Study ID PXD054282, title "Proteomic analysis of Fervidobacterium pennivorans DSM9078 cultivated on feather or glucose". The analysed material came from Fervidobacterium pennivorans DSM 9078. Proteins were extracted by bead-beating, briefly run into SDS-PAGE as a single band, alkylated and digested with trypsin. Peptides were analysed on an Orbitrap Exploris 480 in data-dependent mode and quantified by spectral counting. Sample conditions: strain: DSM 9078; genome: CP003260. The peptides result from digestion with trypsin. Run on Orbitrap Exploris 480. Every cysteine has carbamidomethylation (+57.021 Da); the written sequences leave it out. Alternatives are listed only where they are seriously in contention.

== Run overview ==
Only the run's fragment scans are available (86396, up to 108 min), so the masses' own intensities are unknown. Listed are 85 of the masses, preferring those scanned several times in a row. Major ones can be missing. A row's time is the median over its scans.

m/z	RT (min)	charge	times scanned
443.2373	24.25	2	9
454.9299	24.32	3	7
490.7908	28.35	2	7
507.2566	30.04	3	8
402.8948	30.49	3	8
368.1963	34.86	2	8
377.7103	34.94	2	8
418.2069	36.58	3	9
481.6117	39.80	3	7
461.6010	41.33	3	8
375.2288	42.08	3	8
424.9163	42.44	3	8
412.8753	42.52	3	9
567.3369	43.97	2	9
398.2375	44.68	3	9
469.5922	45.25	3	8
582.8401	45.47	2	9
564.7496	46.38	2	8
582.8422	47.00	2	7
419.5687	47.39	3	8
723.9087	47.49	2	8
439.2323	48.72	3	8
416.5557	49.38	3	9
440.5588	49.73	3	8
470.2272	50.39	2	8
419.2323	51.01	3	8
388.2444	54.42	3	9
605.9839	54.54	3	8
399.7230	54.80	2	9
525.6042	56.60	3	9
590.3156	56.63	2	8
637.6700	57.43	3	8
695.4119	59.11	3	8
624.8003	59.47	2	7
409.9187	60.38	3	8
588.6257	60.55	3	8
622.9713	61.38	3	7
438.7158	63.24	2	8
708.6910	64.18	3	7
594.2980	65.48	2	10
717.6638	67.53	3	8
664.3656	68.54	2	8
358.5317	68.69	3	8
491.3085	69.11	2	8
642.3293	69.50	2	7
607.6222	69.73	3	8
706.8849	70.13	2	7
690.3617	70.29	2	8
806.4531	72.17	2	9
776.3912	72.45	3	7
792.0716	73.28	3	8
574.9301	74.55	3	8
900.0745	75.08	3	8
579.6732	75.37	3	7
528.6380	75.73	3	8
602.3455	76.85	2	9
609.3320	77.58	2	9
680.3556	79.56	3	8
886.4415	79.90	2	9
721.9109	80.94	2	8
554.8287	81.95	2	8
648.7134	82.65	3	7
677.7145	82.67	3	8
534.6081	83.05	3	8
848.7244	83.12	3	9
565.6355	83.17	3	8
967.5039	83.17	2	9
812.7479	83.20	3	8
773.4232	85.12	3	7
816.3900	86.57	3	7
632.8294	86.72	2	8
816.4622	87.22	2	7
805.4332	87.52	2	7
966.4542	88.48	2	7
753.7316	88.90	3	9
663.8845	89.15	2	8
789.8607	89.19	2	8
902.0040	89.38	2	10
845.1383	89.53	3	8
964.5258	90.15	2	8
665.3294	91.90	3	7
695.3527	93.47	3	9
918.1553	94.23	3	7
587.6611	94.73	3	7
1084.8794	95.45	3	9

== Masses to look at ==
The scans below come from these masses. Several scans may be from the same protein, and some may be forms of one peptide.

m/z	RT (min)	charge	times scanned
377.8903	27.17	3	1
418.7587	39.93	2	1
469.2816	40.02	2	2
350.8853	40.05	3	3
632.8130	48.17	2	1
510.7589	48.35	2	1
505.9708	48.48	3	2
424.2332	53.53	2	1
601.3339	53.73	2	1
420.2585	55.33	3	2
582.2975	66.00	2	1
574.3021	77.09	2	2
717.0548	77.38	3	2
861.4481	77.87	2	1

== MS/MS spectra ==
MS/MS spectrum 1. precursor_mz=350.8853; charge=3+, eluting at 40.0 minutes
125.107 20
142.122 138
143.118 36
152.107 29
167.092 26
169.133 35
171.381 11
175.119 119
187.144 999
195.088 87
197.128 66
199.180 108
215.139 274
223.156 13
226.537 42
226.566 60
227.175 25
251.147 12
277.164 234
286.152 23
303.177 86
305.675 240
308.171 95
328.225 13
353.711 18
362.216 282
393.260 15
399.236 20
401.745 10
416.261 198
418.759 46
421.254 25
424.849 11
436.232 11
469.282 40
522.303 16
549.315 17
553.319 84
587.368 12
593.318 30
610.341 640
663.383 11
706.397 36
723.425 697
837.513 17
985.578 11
Suggested sequence: ITILGHIQR
Certainty: very strong
From: ATP-dependent 6-phosphofructokinase (pfkA, H9UET0)
Assigned peaks: 167.092 is GH-CO internal; 175.119 is y1; 187.144 is a2; 195.088 is GH internal; 197.128 is b2-H2O; 199.180 is IL-CO internal; 215.139 is b2; 227.175 is IL internal; 277.164 is y4²⁺; 286.152 is y2-NH3; 303.177 is y2; 305.675 is y5²⁺; 308.171 is LGH internal; 328.225 is b3; 362.216 is y6²⁺; 399.236 is y3-NH3; 416.261 is y3; 418.759 is y7²⁺; 421.254 is ILGH internal; 436.232 is GHIQ internal; 469.282 is y8²⁺; 553.319 is y4; 593.318 is y5-NH3; 610.341 is y5; 706.397 is y6-NH3; 723.425 is y6

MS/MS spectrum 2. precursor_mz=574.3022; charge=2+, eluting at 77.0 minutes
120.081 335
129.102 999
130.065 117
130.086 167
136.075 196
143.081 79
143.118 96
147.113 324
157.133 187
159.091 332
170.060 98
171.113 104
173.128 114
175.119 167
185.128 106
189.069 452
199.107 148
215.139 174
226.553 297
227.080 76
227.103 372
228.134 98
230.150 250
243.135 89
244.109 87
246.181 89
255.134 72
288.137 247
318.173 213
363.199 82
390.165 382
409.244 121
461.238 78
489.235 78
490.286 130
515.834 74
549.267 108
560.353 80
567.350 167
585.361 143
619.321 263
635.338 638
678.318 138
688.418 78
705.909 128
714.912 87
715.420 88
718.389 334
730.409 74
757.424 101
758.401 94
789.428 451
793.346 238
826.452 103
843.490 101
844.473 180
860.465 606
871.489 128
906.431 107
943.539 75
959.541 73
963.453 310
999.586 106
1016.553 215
Suggested sequence: MGVAAVEALMR
Certainty: very strong
From: ATP-dependent 6-phosphofructokinase (pfkA, H9UET0)
Assigned peaks: 175.119 is y1; 189.069 is b2; 228.134 is GVA internal; 288.137 is b3; 619.321 is y5; 718.389 is y6; 789.428 is y7; 860.465 is y8; 959.541 is y9; 1016.553 is y10

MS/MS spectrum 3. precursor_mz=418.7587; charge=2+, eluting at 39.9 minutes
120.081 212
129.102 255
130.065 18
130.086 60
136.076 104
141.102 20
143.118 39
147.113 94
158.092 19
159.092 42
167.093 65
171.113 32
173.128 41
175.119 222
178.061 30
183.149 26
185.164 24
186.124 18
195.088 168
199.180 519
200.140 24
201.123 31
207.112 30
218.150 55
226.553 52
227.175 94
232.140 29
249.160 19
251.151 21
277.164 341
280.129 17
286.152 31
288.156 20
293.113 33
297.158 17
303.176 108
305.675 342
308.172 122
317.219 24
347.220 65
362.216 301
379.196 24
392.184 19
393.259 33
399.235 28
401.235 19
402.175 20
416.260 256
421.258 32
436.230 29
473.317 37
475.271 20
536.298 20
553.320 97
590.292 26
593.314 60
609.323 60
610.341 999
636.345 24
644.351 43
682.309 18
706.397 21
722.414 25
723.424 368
Compared with scan 1, this peptide measures about 214.13 Da lighter. Recurring here: scan 1's y2, y3, y4, y4²⁺, y5, y5²⁺, y6 and y6²⁺.
Suggested sequence: ILGHIQR
Certainty: very strong
From: ATP-dependent 6-phosphofructokinase (pfkA, H9UET0)
Assigned peaks: 143.118 is LG-CO internal; 158.092 is y1-NH3; 167.093 is GH-CO internal; 171.113 is LG internal; 175.119 is y1; 195.088 is GH internal; 199.180 is a2; 227.175 is b2; 251.151 is HI internal; 277.164 is y4²⁺; 286.152 is y2-NH3; 297.158 is y5-NH3²⁺; 303.176 is y2; 305.675 is y5²⁺; 308.172 is LGH internal; 362.216 is y6²⁺; 393.259 is a4; 399.235 is y3-NH3; 416.260 is y3; 421.258 is b4; 436.230 is GHIQ internal; 536.298 is y4-NH3; 553.320 is y4; 593.314 is y5-NH3; 610.341 is y5; 706.397 is y6-NH3; 723.424 is y6

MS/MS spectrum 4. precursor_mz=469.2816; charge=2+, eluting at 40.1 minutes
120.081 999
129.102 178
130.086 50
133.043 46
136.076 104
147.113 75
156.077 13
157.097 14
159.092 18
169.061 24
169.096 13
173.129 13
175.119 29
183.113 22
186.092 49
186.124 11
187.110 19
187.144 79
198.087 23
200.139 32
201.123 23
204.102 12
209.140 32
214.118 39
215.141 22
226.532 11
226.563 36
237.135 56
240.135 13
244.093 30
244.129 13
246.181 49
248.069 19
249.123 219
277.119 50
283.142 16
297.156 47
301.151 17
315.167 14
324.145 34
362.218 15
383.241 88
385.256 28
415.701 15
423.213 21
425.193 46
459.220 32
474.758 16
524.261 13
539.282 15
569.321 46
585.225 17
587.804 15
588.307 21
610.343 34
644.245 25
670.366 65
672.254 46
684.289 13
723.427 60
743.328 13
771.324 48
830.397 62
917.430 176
Suggested sequence: unidentified

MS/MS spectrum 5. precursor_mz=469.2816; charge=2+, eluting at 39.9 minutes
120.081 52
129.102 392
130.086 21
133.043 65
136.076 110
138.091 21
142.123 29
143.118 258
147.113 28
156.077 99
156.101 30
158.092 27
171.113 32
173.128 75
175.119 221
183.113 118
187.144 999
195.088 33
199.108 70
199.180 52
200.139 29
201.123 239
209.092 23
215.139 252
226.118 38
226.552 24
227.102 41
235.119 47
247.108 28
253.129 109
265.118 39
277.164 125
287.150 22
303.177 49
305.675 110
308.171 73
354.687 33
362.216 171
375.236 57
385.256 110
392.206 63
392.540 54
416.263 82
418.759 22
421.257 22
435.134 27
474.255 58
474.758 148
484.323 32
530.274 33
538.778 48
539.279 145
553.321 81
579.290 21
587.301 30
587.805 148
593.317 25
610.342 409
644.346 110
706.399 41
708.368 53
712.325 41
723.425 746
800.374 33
Against scan 3, the neutral mass is about 101.05 Da heavier. Recurring here: scan 3's y2, y3, y4, y4²⁺, y5, y5²⁺, y6 and y6²⁺.
Suggested sequence: TILGHIQR
Certainty: very strong
From: ATP-dependent 6-phosphofructokinase (pfkA, H9UET0)
Assigned peaks: 143.118 is LG-CO internal; 158.092 is y1-NH3; 171.113 is LG internal; 175.119 is y1; 187.144 is a2; 195.088 is GH internal; 215.139 is b2; 277.164 is y4²⁺; 303.177 is y2; 305.675 is y5²⁺; 308.171 is LGH internal; 362.216 is y6²⁺; 416.263 is y3; 418.759 is y7²⁺; 421.257 is ILGH internal; 553.321 is y4; 593.317 is y5-NH3; 610.342 is y5; 706.399 is y6-NH3; 723.425 is y6

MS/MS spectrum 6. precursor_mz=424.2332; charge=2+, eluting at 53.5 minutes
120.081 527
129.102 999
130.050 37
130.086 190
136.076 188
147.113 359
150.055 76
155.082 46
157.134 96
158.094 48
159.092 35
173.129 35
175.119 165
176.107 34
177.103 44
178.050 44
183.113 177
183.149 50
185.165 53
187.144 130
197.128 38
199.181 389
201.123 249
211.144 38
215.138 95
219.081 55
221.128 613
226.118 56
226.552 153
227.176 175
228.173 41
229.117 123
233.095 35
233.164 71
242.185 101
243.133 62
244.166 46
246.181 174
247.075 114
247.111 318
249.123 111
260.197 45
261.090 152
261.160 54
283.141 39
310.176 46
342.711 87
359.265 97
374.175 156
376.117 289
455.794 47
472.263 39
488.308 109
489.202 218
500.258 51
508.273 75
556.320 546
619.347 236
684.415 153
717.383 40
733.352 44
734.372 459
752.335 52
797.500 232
Suggested sequence: LDMELVK
Certainty: very strong
From: ATP-dependent 6-phosphofructokinase (pfkA, H9UET0)
Assigned peaks: 129.102 is y1-H2O; 130.086 is y1-NH3; 147.113 is y1; 201.123 is a2; 229.117 is b2; 246.181 is y2; 310.176 is y5²⁺; 359.265 is y3; 374.175 is MEL internal; 376.117 is DME internal; 488.308 is y4; 489.202 is b4; 619.347 is y5; 734.372 is y6

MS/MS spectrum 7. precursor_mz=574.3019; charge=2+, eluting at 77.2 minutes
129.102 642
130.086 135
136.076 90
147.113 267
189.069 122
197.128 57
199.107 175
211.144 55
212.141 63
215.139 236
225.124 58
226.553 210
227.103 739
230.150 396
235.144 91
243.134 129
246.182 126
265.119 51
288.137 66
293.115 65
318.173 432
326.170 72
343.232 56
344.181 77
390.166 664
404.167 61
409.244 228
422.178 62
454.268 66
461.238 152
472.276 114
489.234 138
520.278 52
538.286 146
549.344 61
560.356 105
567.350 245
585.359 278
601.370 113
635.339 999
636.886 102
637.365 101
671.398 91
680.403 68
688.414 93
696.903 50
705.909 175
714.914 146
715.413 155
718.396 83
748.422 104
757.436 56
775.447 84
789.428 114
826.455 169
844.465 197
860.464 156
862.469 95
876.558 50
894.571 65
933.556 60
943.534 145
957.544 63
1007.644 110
The same precursor as scan 2 and at about the same time. The peaks in common include scan 2's b2, b3, y6, y7 and y8.
Suggested sequence: MGVAAVEALMR
Certainty: strong
From: ATP-dependent 6-phosphofructokinase (pfkA, H9UET0)
Assigned peaks: 189.069 is b2; 288.137 is b3; 718.396 is y6; 789.428 is y7; 860.464 is y8

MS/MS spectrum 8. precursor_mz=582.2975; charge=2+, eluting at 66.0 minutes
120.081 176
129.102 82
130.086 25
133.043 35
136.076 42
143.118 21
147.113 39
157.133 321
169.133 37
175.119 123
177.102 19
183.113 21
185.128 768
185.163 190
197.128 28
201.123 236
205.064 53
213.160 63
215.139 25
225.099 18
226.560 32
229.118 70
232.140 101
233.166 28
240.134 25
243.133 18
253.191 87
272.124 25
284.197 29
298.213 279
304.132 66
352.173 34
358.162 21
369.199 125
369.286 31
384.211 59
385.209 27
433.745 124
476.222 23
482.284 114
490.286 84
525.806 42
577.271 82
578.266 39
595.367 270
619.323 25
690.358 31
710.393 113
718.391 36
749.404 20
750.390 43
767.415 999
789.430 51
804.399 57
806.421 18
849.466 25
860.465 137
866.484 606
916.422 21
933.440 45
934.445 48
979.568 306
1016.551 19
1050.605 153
Against scan 2, the neutral mass is about 15.99 Da heavier. Shared peaks include that scan's y1, y5, y6, y7, y8 and y10. Moved by the same mass: scan 2's b2 to 205.064, b3 to 304.132.
Suggested sequence: M(+15.99)GVAAVEALMR
Certainty: strong
From: ATP-dependent 6-phosphofructokinase (pfkA, H9UET0)
Assigned peaks: 175.119 is y1; 205.064 is b2; 240.134 is b3-CH4SO; 304.132 is b3; 490.286 is y4; 619.323 is y5; 718.391 is y6; 789.430 is y7; 860.465 is y8; 1016.551 is y10

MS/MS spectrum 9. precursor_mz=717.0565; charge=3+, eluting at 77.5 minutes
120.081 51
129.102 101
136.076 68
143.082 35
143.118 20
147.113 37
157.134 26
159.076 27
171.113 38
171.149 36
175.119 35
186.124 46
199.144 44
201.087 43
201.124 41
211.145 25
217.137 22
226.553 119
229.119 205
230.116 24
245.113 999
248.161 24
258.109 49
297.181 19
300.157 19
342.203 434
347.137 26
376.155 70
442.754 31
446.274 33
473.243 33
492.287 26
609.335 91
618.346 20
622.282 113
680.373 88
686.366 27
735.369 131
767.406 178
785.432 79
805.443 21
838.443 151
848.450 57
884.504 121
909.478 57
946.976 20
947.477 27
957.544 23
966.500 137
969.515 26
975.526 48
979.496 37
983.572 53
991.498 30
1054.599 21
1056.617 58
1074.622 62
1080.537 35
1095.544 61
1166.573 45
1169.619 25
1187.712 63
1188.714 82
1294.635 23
Suggested sequence: GKINCIVVVAEGAASAYTVAR
Certainty: strong
From: ATP-dependent 6-phosphofructokinase (pfkA, H9UET0)
Assigned peaks: 136.076 is imm. Y; 175.119 is y1; 186.124 is b2; 230.116 is AAS internal; 258.109 is AEG internal; 300.157 is VAE internal; 442.754 is b8²⁺; 446.274 is y4; 492.287 is b9²⁺; 609.335 is y5; 680.373 is y6; 686.366 is b6; 767.406 is y7; 785.432 is b7; 838.443 is y8; 884.504 is b8; 909.478 is y9; 966.500 is y10; 983.572 is b9; 1054.599 is b10; 1095.544 is y11; 1166.573 is y12

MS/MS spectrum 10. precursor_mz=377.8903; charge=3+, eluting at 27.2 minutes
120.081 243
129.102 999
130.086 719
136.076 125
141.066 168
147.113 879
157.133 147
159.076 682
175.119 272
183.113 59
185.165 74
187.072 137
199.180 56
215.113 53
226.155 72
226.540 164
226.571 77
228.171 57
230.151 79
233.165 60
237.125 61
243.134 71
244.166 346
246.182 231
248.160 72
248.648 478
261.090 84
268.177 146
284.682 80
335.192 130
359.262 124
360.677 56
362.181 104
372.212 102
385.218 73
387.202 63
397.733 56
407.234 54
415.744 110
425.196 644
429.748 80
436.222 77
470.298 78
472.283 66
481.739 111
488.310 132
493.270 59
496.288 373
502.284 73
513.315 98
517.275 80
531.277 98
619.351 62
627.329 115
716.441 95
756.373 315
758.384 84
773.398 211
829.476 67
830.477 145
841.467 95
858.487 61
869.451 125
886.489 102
Compared with scan 6, the neutral mass is about 284.20 Da heavier. Recurring here: scan 6's y1, y2, y3, y4 and y5. Moved by the same mass: that scan's b2 to 513.315 (b4 here), b4 to 773.398 (b6 here).
Suggested sequence: KRLDMELVK
Certainty: very strong
From: ATP-dependent 6-phosphofructokinase (pfkA, H9UET0)
Assigned peaks: 129.102 is y1-H2O; 130.086 is y1-NH3; 147.113 is y1; 228.171 is y2-H2O; 243.134 is EL internal; 246.182 is y2; 248.160 is b4-H2O²⁺; 248.648 is b4-NH3²⁺; 261.090 is ME internal; 268.177 is b2-NH3; 335.192 is y8³⁺; 359.262 is y3; 372.212 is precursor-NH3³⁺; 385.218 is RLD internal; 387.202 is b6²⁺; 470.298 is y4-H2O; 488.310 is y4; 496.288 is b4-NH3; 502.284 is y8²⁺; 513.315 is b4; 619.351 is y5; 627.329 is b5-NH3; 756.373 is b6-NH3; 773.398 is b6; 858.487 is a7; 869.451 is b7-NH3; 886.489 is b7

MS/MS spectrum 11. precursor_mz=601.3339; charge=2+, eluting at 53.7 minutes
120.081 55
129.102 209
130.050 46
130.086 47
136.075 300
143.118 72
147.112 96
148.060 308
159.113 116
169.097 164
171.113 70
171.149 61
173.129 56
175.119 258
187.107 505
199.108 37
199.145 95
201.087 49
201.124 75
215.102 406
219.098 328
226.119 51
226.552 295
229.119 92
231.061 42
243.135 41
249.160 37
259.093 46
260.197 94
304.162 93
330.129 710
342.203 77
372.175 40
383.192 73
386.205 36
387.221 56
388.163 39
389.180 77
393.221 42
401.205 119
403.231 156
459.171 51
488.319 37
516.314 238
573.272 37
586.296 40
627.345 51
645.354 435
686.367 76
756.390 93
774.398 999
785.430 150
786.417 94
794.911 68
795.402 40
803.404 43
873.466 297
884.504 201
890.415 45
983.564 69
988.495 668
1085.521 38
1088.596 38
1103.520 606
Against scan 9, this peptide measures about 947.49 Da lighter. Shared peaks include that scan's b6, b7, b8 and b9.
Suggested sequence: GKINCIVVVAE
Certainty: strong
From: ATP-dependent 6-phosphofructokinase (pfkA, H9UET0)
Assigned peaks: 130.050 is y1-H2O; 148.060 is y1; 169.097 is b2-NH3; 201.087 is y2-H2O; 219.098 is y2; 393.221 is b7²⁺; 686.367 is b6; 785.430 is b7; 884.504 is b8; 983.564 is b9

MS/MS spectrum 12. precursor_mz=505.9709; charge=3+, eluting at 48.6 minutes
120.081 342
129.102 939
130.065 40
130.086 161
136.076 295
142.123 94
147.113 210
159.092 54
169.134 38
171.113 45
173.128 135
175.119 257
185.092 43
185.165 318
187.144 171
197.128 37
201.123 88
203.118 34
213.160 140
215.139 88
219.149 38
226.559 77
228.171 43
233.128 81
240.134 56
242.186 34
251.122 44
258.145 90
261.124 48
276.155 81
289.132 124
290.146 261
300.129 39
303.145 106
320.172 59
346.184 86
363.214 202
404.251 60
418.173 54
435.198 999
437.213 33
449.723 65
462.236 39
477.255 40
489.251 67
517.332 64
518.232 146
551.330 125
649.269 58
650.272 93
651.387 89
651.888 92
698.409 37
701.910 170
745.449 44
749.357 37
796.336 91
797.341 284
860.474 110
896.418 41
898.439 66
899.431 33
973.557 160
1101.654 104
Suggested sequence: ITTVKLDEVLKEK
Certainty: very strong
From: ATP-dependent 6-phosphofructokinase (pfkA, H9UET0)
Assigned peaks: 129.102 is y1-H2O; 130.086 is y1-NH3; 147.113 is y1; 187.144 is a2; 197.128 is b2-H2O; 215.139 is b2; 258.145 is y2-H2O; 276.155 is y2; 404.251 is y3; 517.332 is y4; 551.330 is y9²⁺; 651.387 is y11²⁺; 651.888 is y11²⁺+i; 701.910 is y12²⁺; 745.449 is y6; 860.474 is y7; 973.557 is y8; 1101.654 is y9

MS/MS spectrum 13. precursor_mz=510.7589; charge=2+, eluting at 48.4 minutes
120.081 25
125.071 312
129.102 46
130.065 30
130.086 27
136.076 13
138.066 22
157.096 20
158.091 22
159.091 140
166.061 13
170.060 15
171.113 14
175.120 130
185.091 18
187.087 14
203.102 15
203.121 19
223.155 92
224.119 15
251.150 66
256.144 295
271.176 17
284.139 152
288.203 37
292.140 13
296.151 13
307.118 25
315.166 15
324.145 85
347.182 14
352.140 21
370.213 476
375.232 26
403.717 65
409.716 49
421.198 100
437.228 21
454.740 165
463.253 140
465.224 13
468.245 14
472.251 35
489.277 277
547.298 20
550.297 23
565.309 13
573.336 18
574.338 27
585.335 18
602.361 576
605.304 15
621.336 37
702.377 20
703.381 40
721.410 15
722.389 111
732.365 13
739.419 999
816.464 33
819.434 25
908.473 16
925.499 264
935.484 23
Suggested sequence: GGSPTAFDRL
Certainty: strong
From: ATP-dependent 6-phosphofructokinase (pfkA, H9UET0)
Assigned peaks: 120.081 is imm. F; 271.176 is y2-NH3; 288.203 is y2; 550.297 is y4; 621.336 is y5; 722.389 is y6; 819.434 is y7

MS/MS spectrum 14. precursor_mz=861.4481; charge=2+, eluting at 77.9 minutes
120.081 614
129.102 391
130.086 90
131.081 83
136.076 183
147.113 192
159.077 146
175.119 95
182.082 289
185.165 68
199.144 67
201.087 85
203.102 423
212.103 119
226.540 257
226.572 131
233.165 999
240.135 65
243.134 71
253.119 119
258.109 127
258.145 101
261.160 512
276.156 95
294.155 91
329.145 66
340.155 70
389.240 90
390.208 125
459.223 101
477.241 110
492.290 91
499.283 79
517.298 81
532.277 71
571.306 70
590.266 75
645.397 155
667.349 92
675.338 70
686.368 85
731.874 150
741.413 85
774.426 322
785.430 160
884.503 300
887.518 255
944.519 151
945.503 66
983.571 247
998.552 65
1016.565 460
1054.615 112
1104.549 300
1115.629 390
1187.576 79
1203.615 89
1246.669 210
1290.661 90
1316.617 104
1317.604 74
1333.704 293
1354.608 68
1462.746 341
Against scan 9, this peptide measures about 427.27 Da lighter. Recurring here: that scan's b6, b7, b8, b9, b9²⁺ and b10.
Suggested sequence: GKINCIVVVAEGAASAY
Certainty: strong
From: ATP-dependent 6-phosphofructokinase (pfkA, H9UET0)
Assigned peaks: 136.076 is imm. Y; 182.082 is y1; 253.119 is y2; 340.155 is y3; 492.290 is b9²⁺; 686.368 is b6; 785.430 is b7; 884.503 is b8; 983.571 is b9; 1054.615 is b10

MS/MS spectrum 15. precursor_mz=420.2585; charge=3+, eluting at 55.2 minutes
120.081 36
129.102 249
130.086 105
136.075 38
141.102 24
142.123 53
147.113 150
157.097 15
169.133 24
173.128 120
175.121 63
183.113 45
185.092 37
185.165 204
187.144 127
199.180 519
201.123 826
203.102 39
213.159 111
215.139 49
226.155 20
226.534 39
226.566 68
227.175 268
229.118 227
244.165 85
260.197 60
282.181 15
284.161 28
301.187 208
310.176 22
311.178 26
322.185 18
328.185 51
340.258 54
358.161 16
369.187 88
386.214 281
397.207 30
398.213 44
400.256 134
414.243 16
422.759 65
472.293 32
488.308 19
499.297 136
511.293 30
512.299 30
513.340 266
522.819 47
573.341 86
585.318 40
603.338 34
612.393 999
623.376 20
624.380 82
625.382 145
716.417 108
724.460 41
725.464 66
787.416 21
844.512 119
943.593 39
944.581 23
Against scan 12, the neutral mass is about 257.14 Da lighter. The peaks in common include that scan's b2 and y1. Moved by the same mass: that scan's y4 to 260.197 (y2 here), y6 to 488.308 (y4 here), y7 to 603.338 (y5 here), y8 to 716.417 (y6 here), y9 to 844.512 (y7 here).
Suggested sequence: ITTVKLDEVLK
Certainty: very strong
From: ATP-dependent 6-phosphofructokinase (pfkA, H9UET0)
Assigned peaks: 129.102 is y1-H2O; 130.086 is y1-NH3; 147.113 is y1; 187.144 is a2; 215.139 is b2; 260.197 is y2; 414.243 is y7-NH3²⁺; 422.759 is y7²⁺; 472.293 is y8²⁺; 488.308 is y4; 522.819 is y9²⁺; 573.341 is y10²⁺; 585.318 is y5-H2O; 603.338 is y5; 716.417 is y6; 844.512 is y7; 943.593 is y8

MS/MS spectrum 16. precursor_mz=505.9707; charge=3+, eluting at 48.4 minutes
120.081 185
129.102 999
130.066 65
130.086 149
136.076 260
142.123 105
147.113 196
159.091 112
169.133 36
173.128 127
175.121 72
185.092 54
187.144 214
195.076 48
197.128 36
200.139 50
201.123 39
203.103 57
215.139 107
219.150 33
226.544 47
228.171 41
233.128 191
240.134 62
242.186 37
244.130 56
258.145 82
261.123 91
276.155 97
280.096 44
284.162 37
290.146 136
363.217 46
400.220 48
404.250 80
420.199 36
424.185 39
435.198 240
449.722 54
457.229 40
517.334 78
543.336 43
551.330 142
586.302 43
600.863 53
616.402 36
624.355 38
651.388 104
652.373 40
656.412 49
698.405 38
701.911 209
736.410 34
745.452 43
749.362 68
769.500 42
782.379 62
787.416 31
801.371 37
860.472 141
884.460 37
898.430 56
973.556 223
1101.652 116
Same precursor as scan 12 and at about the same time. The peaks in common include that scan's y4, y6, y7, y8, y9, y9²⁺, y11²⁺ and y12²⁺.
Suggested sequence: ITTVKLDEVLKEK
Certainty: very strong
From: ATP-dependent 6-phosphofructokinase (pfkA, H9UET0)
Assigned peaks: 129.102 is y1-H2O; 130.066 is y2-NH3²⁺; 130.086 is y1-NH3; 147.113 is y1; 187.144 is a2; 197.128 is b2-H2O; 215.139 is b2; 258.145 is y2-H2O; 276.155 is y2; 404.250 is y3; 457.229 is LDEV internal; 517.334 is y4; 551.330 is y9²⁺; 600.863 is y10²⁺; 616.402 is y5; 651.388 is y11²⁺; 701.911 is y12²⁺; 745.452 is y6; 860.472 is y7; 973.556 is y8; 1101.652 is y9

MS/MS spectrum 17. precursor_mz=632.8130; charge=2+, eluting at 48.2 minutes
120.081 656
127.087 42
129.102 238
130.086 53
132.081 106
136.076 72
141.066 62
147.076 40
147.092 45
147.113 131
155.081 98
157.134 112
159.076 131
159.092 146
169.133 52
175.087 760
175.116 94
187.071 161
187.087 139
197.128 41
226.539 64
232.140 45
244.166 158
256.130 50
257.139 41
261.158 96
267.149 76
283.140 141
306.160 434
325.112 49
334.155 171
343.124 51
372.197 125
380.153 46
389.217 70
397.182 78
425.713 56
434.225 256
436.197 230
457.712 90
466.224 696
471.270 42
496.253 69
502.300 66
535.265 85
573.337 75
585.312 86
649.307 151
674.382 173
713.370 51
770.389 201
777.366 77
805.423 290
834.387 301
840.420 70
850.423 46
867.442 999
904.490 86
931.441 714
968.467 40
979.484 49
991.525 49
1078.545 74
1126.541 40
Suggested sequence: GESSVMTALQGGK
Certainty: very strong
From: ATP-dependent 6-phosphofructokinase (pfkA, H9UET0)
Assigned peaks: 129.102 is y1-H2O; 130.086 is y1-NH3; 147.113 is y1; 159.076 is a2; 187.071 is b2; 261.158 is y3; 343.124 is b4-H2O; 389.217 is y4; 502.300 is y5; 573.337 is y6; 674.382 is y7; 805.423 is y8; 904.490 is y9; 991.525 is y10; 1078.545 is y11
Another precursor seems to contribute: FWPGQNVGM(+15.99)GR [z=2] - 232.140 is y2; 334.155 is b2; 436.197 is y4; 535.265 is y5; 649.307 is y6; 777.366 is y7; 834.387 is y8; 931.441 is y9

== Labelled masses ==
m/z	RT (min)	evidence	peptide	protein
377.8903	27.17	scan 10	KRLDMELVK	pfkA
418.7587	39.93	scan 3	ILGHIQR	pfkA
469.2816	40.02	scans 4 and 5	TILGHIQR	pfkA
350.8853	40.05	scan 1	ITILGHIQR	pfkA
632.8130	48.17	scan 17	GESSVMTALQGGK	pfkA
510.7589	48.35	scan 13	GGSPTAFDRL	pfkA
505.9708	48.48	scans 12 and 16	ITTVKLDEVLKEK	pfkA
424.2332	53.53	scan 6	LDMELVK	pfkA
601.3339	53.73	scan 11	GKINCIVVVAE	pfkA
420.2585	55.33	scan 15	ITTVKLDEVLK	pfkA
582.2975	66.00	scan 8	M(+15.99)GVAAVEALMR	pfkA
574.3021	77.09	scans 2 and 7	MGVAAVEALMR	pfkA
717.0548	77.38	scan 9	GKINCIVVVAEGAASAYTVAR	pfkA
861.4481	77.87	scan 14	GKINCIVVVAEGAASAY	pfkA

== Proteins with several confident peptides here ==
- Scans 1, 2, 3, 5, 6, 7, 8, 9, 10, 11, 12, 13, 14, 15, 16 and 17: 13 peptides of ATP-dependent 6-phosphofructokinase (pfkA, H9UET0). These scans cover residues 213-233, 245-263 and 268-313 of its 319 residues.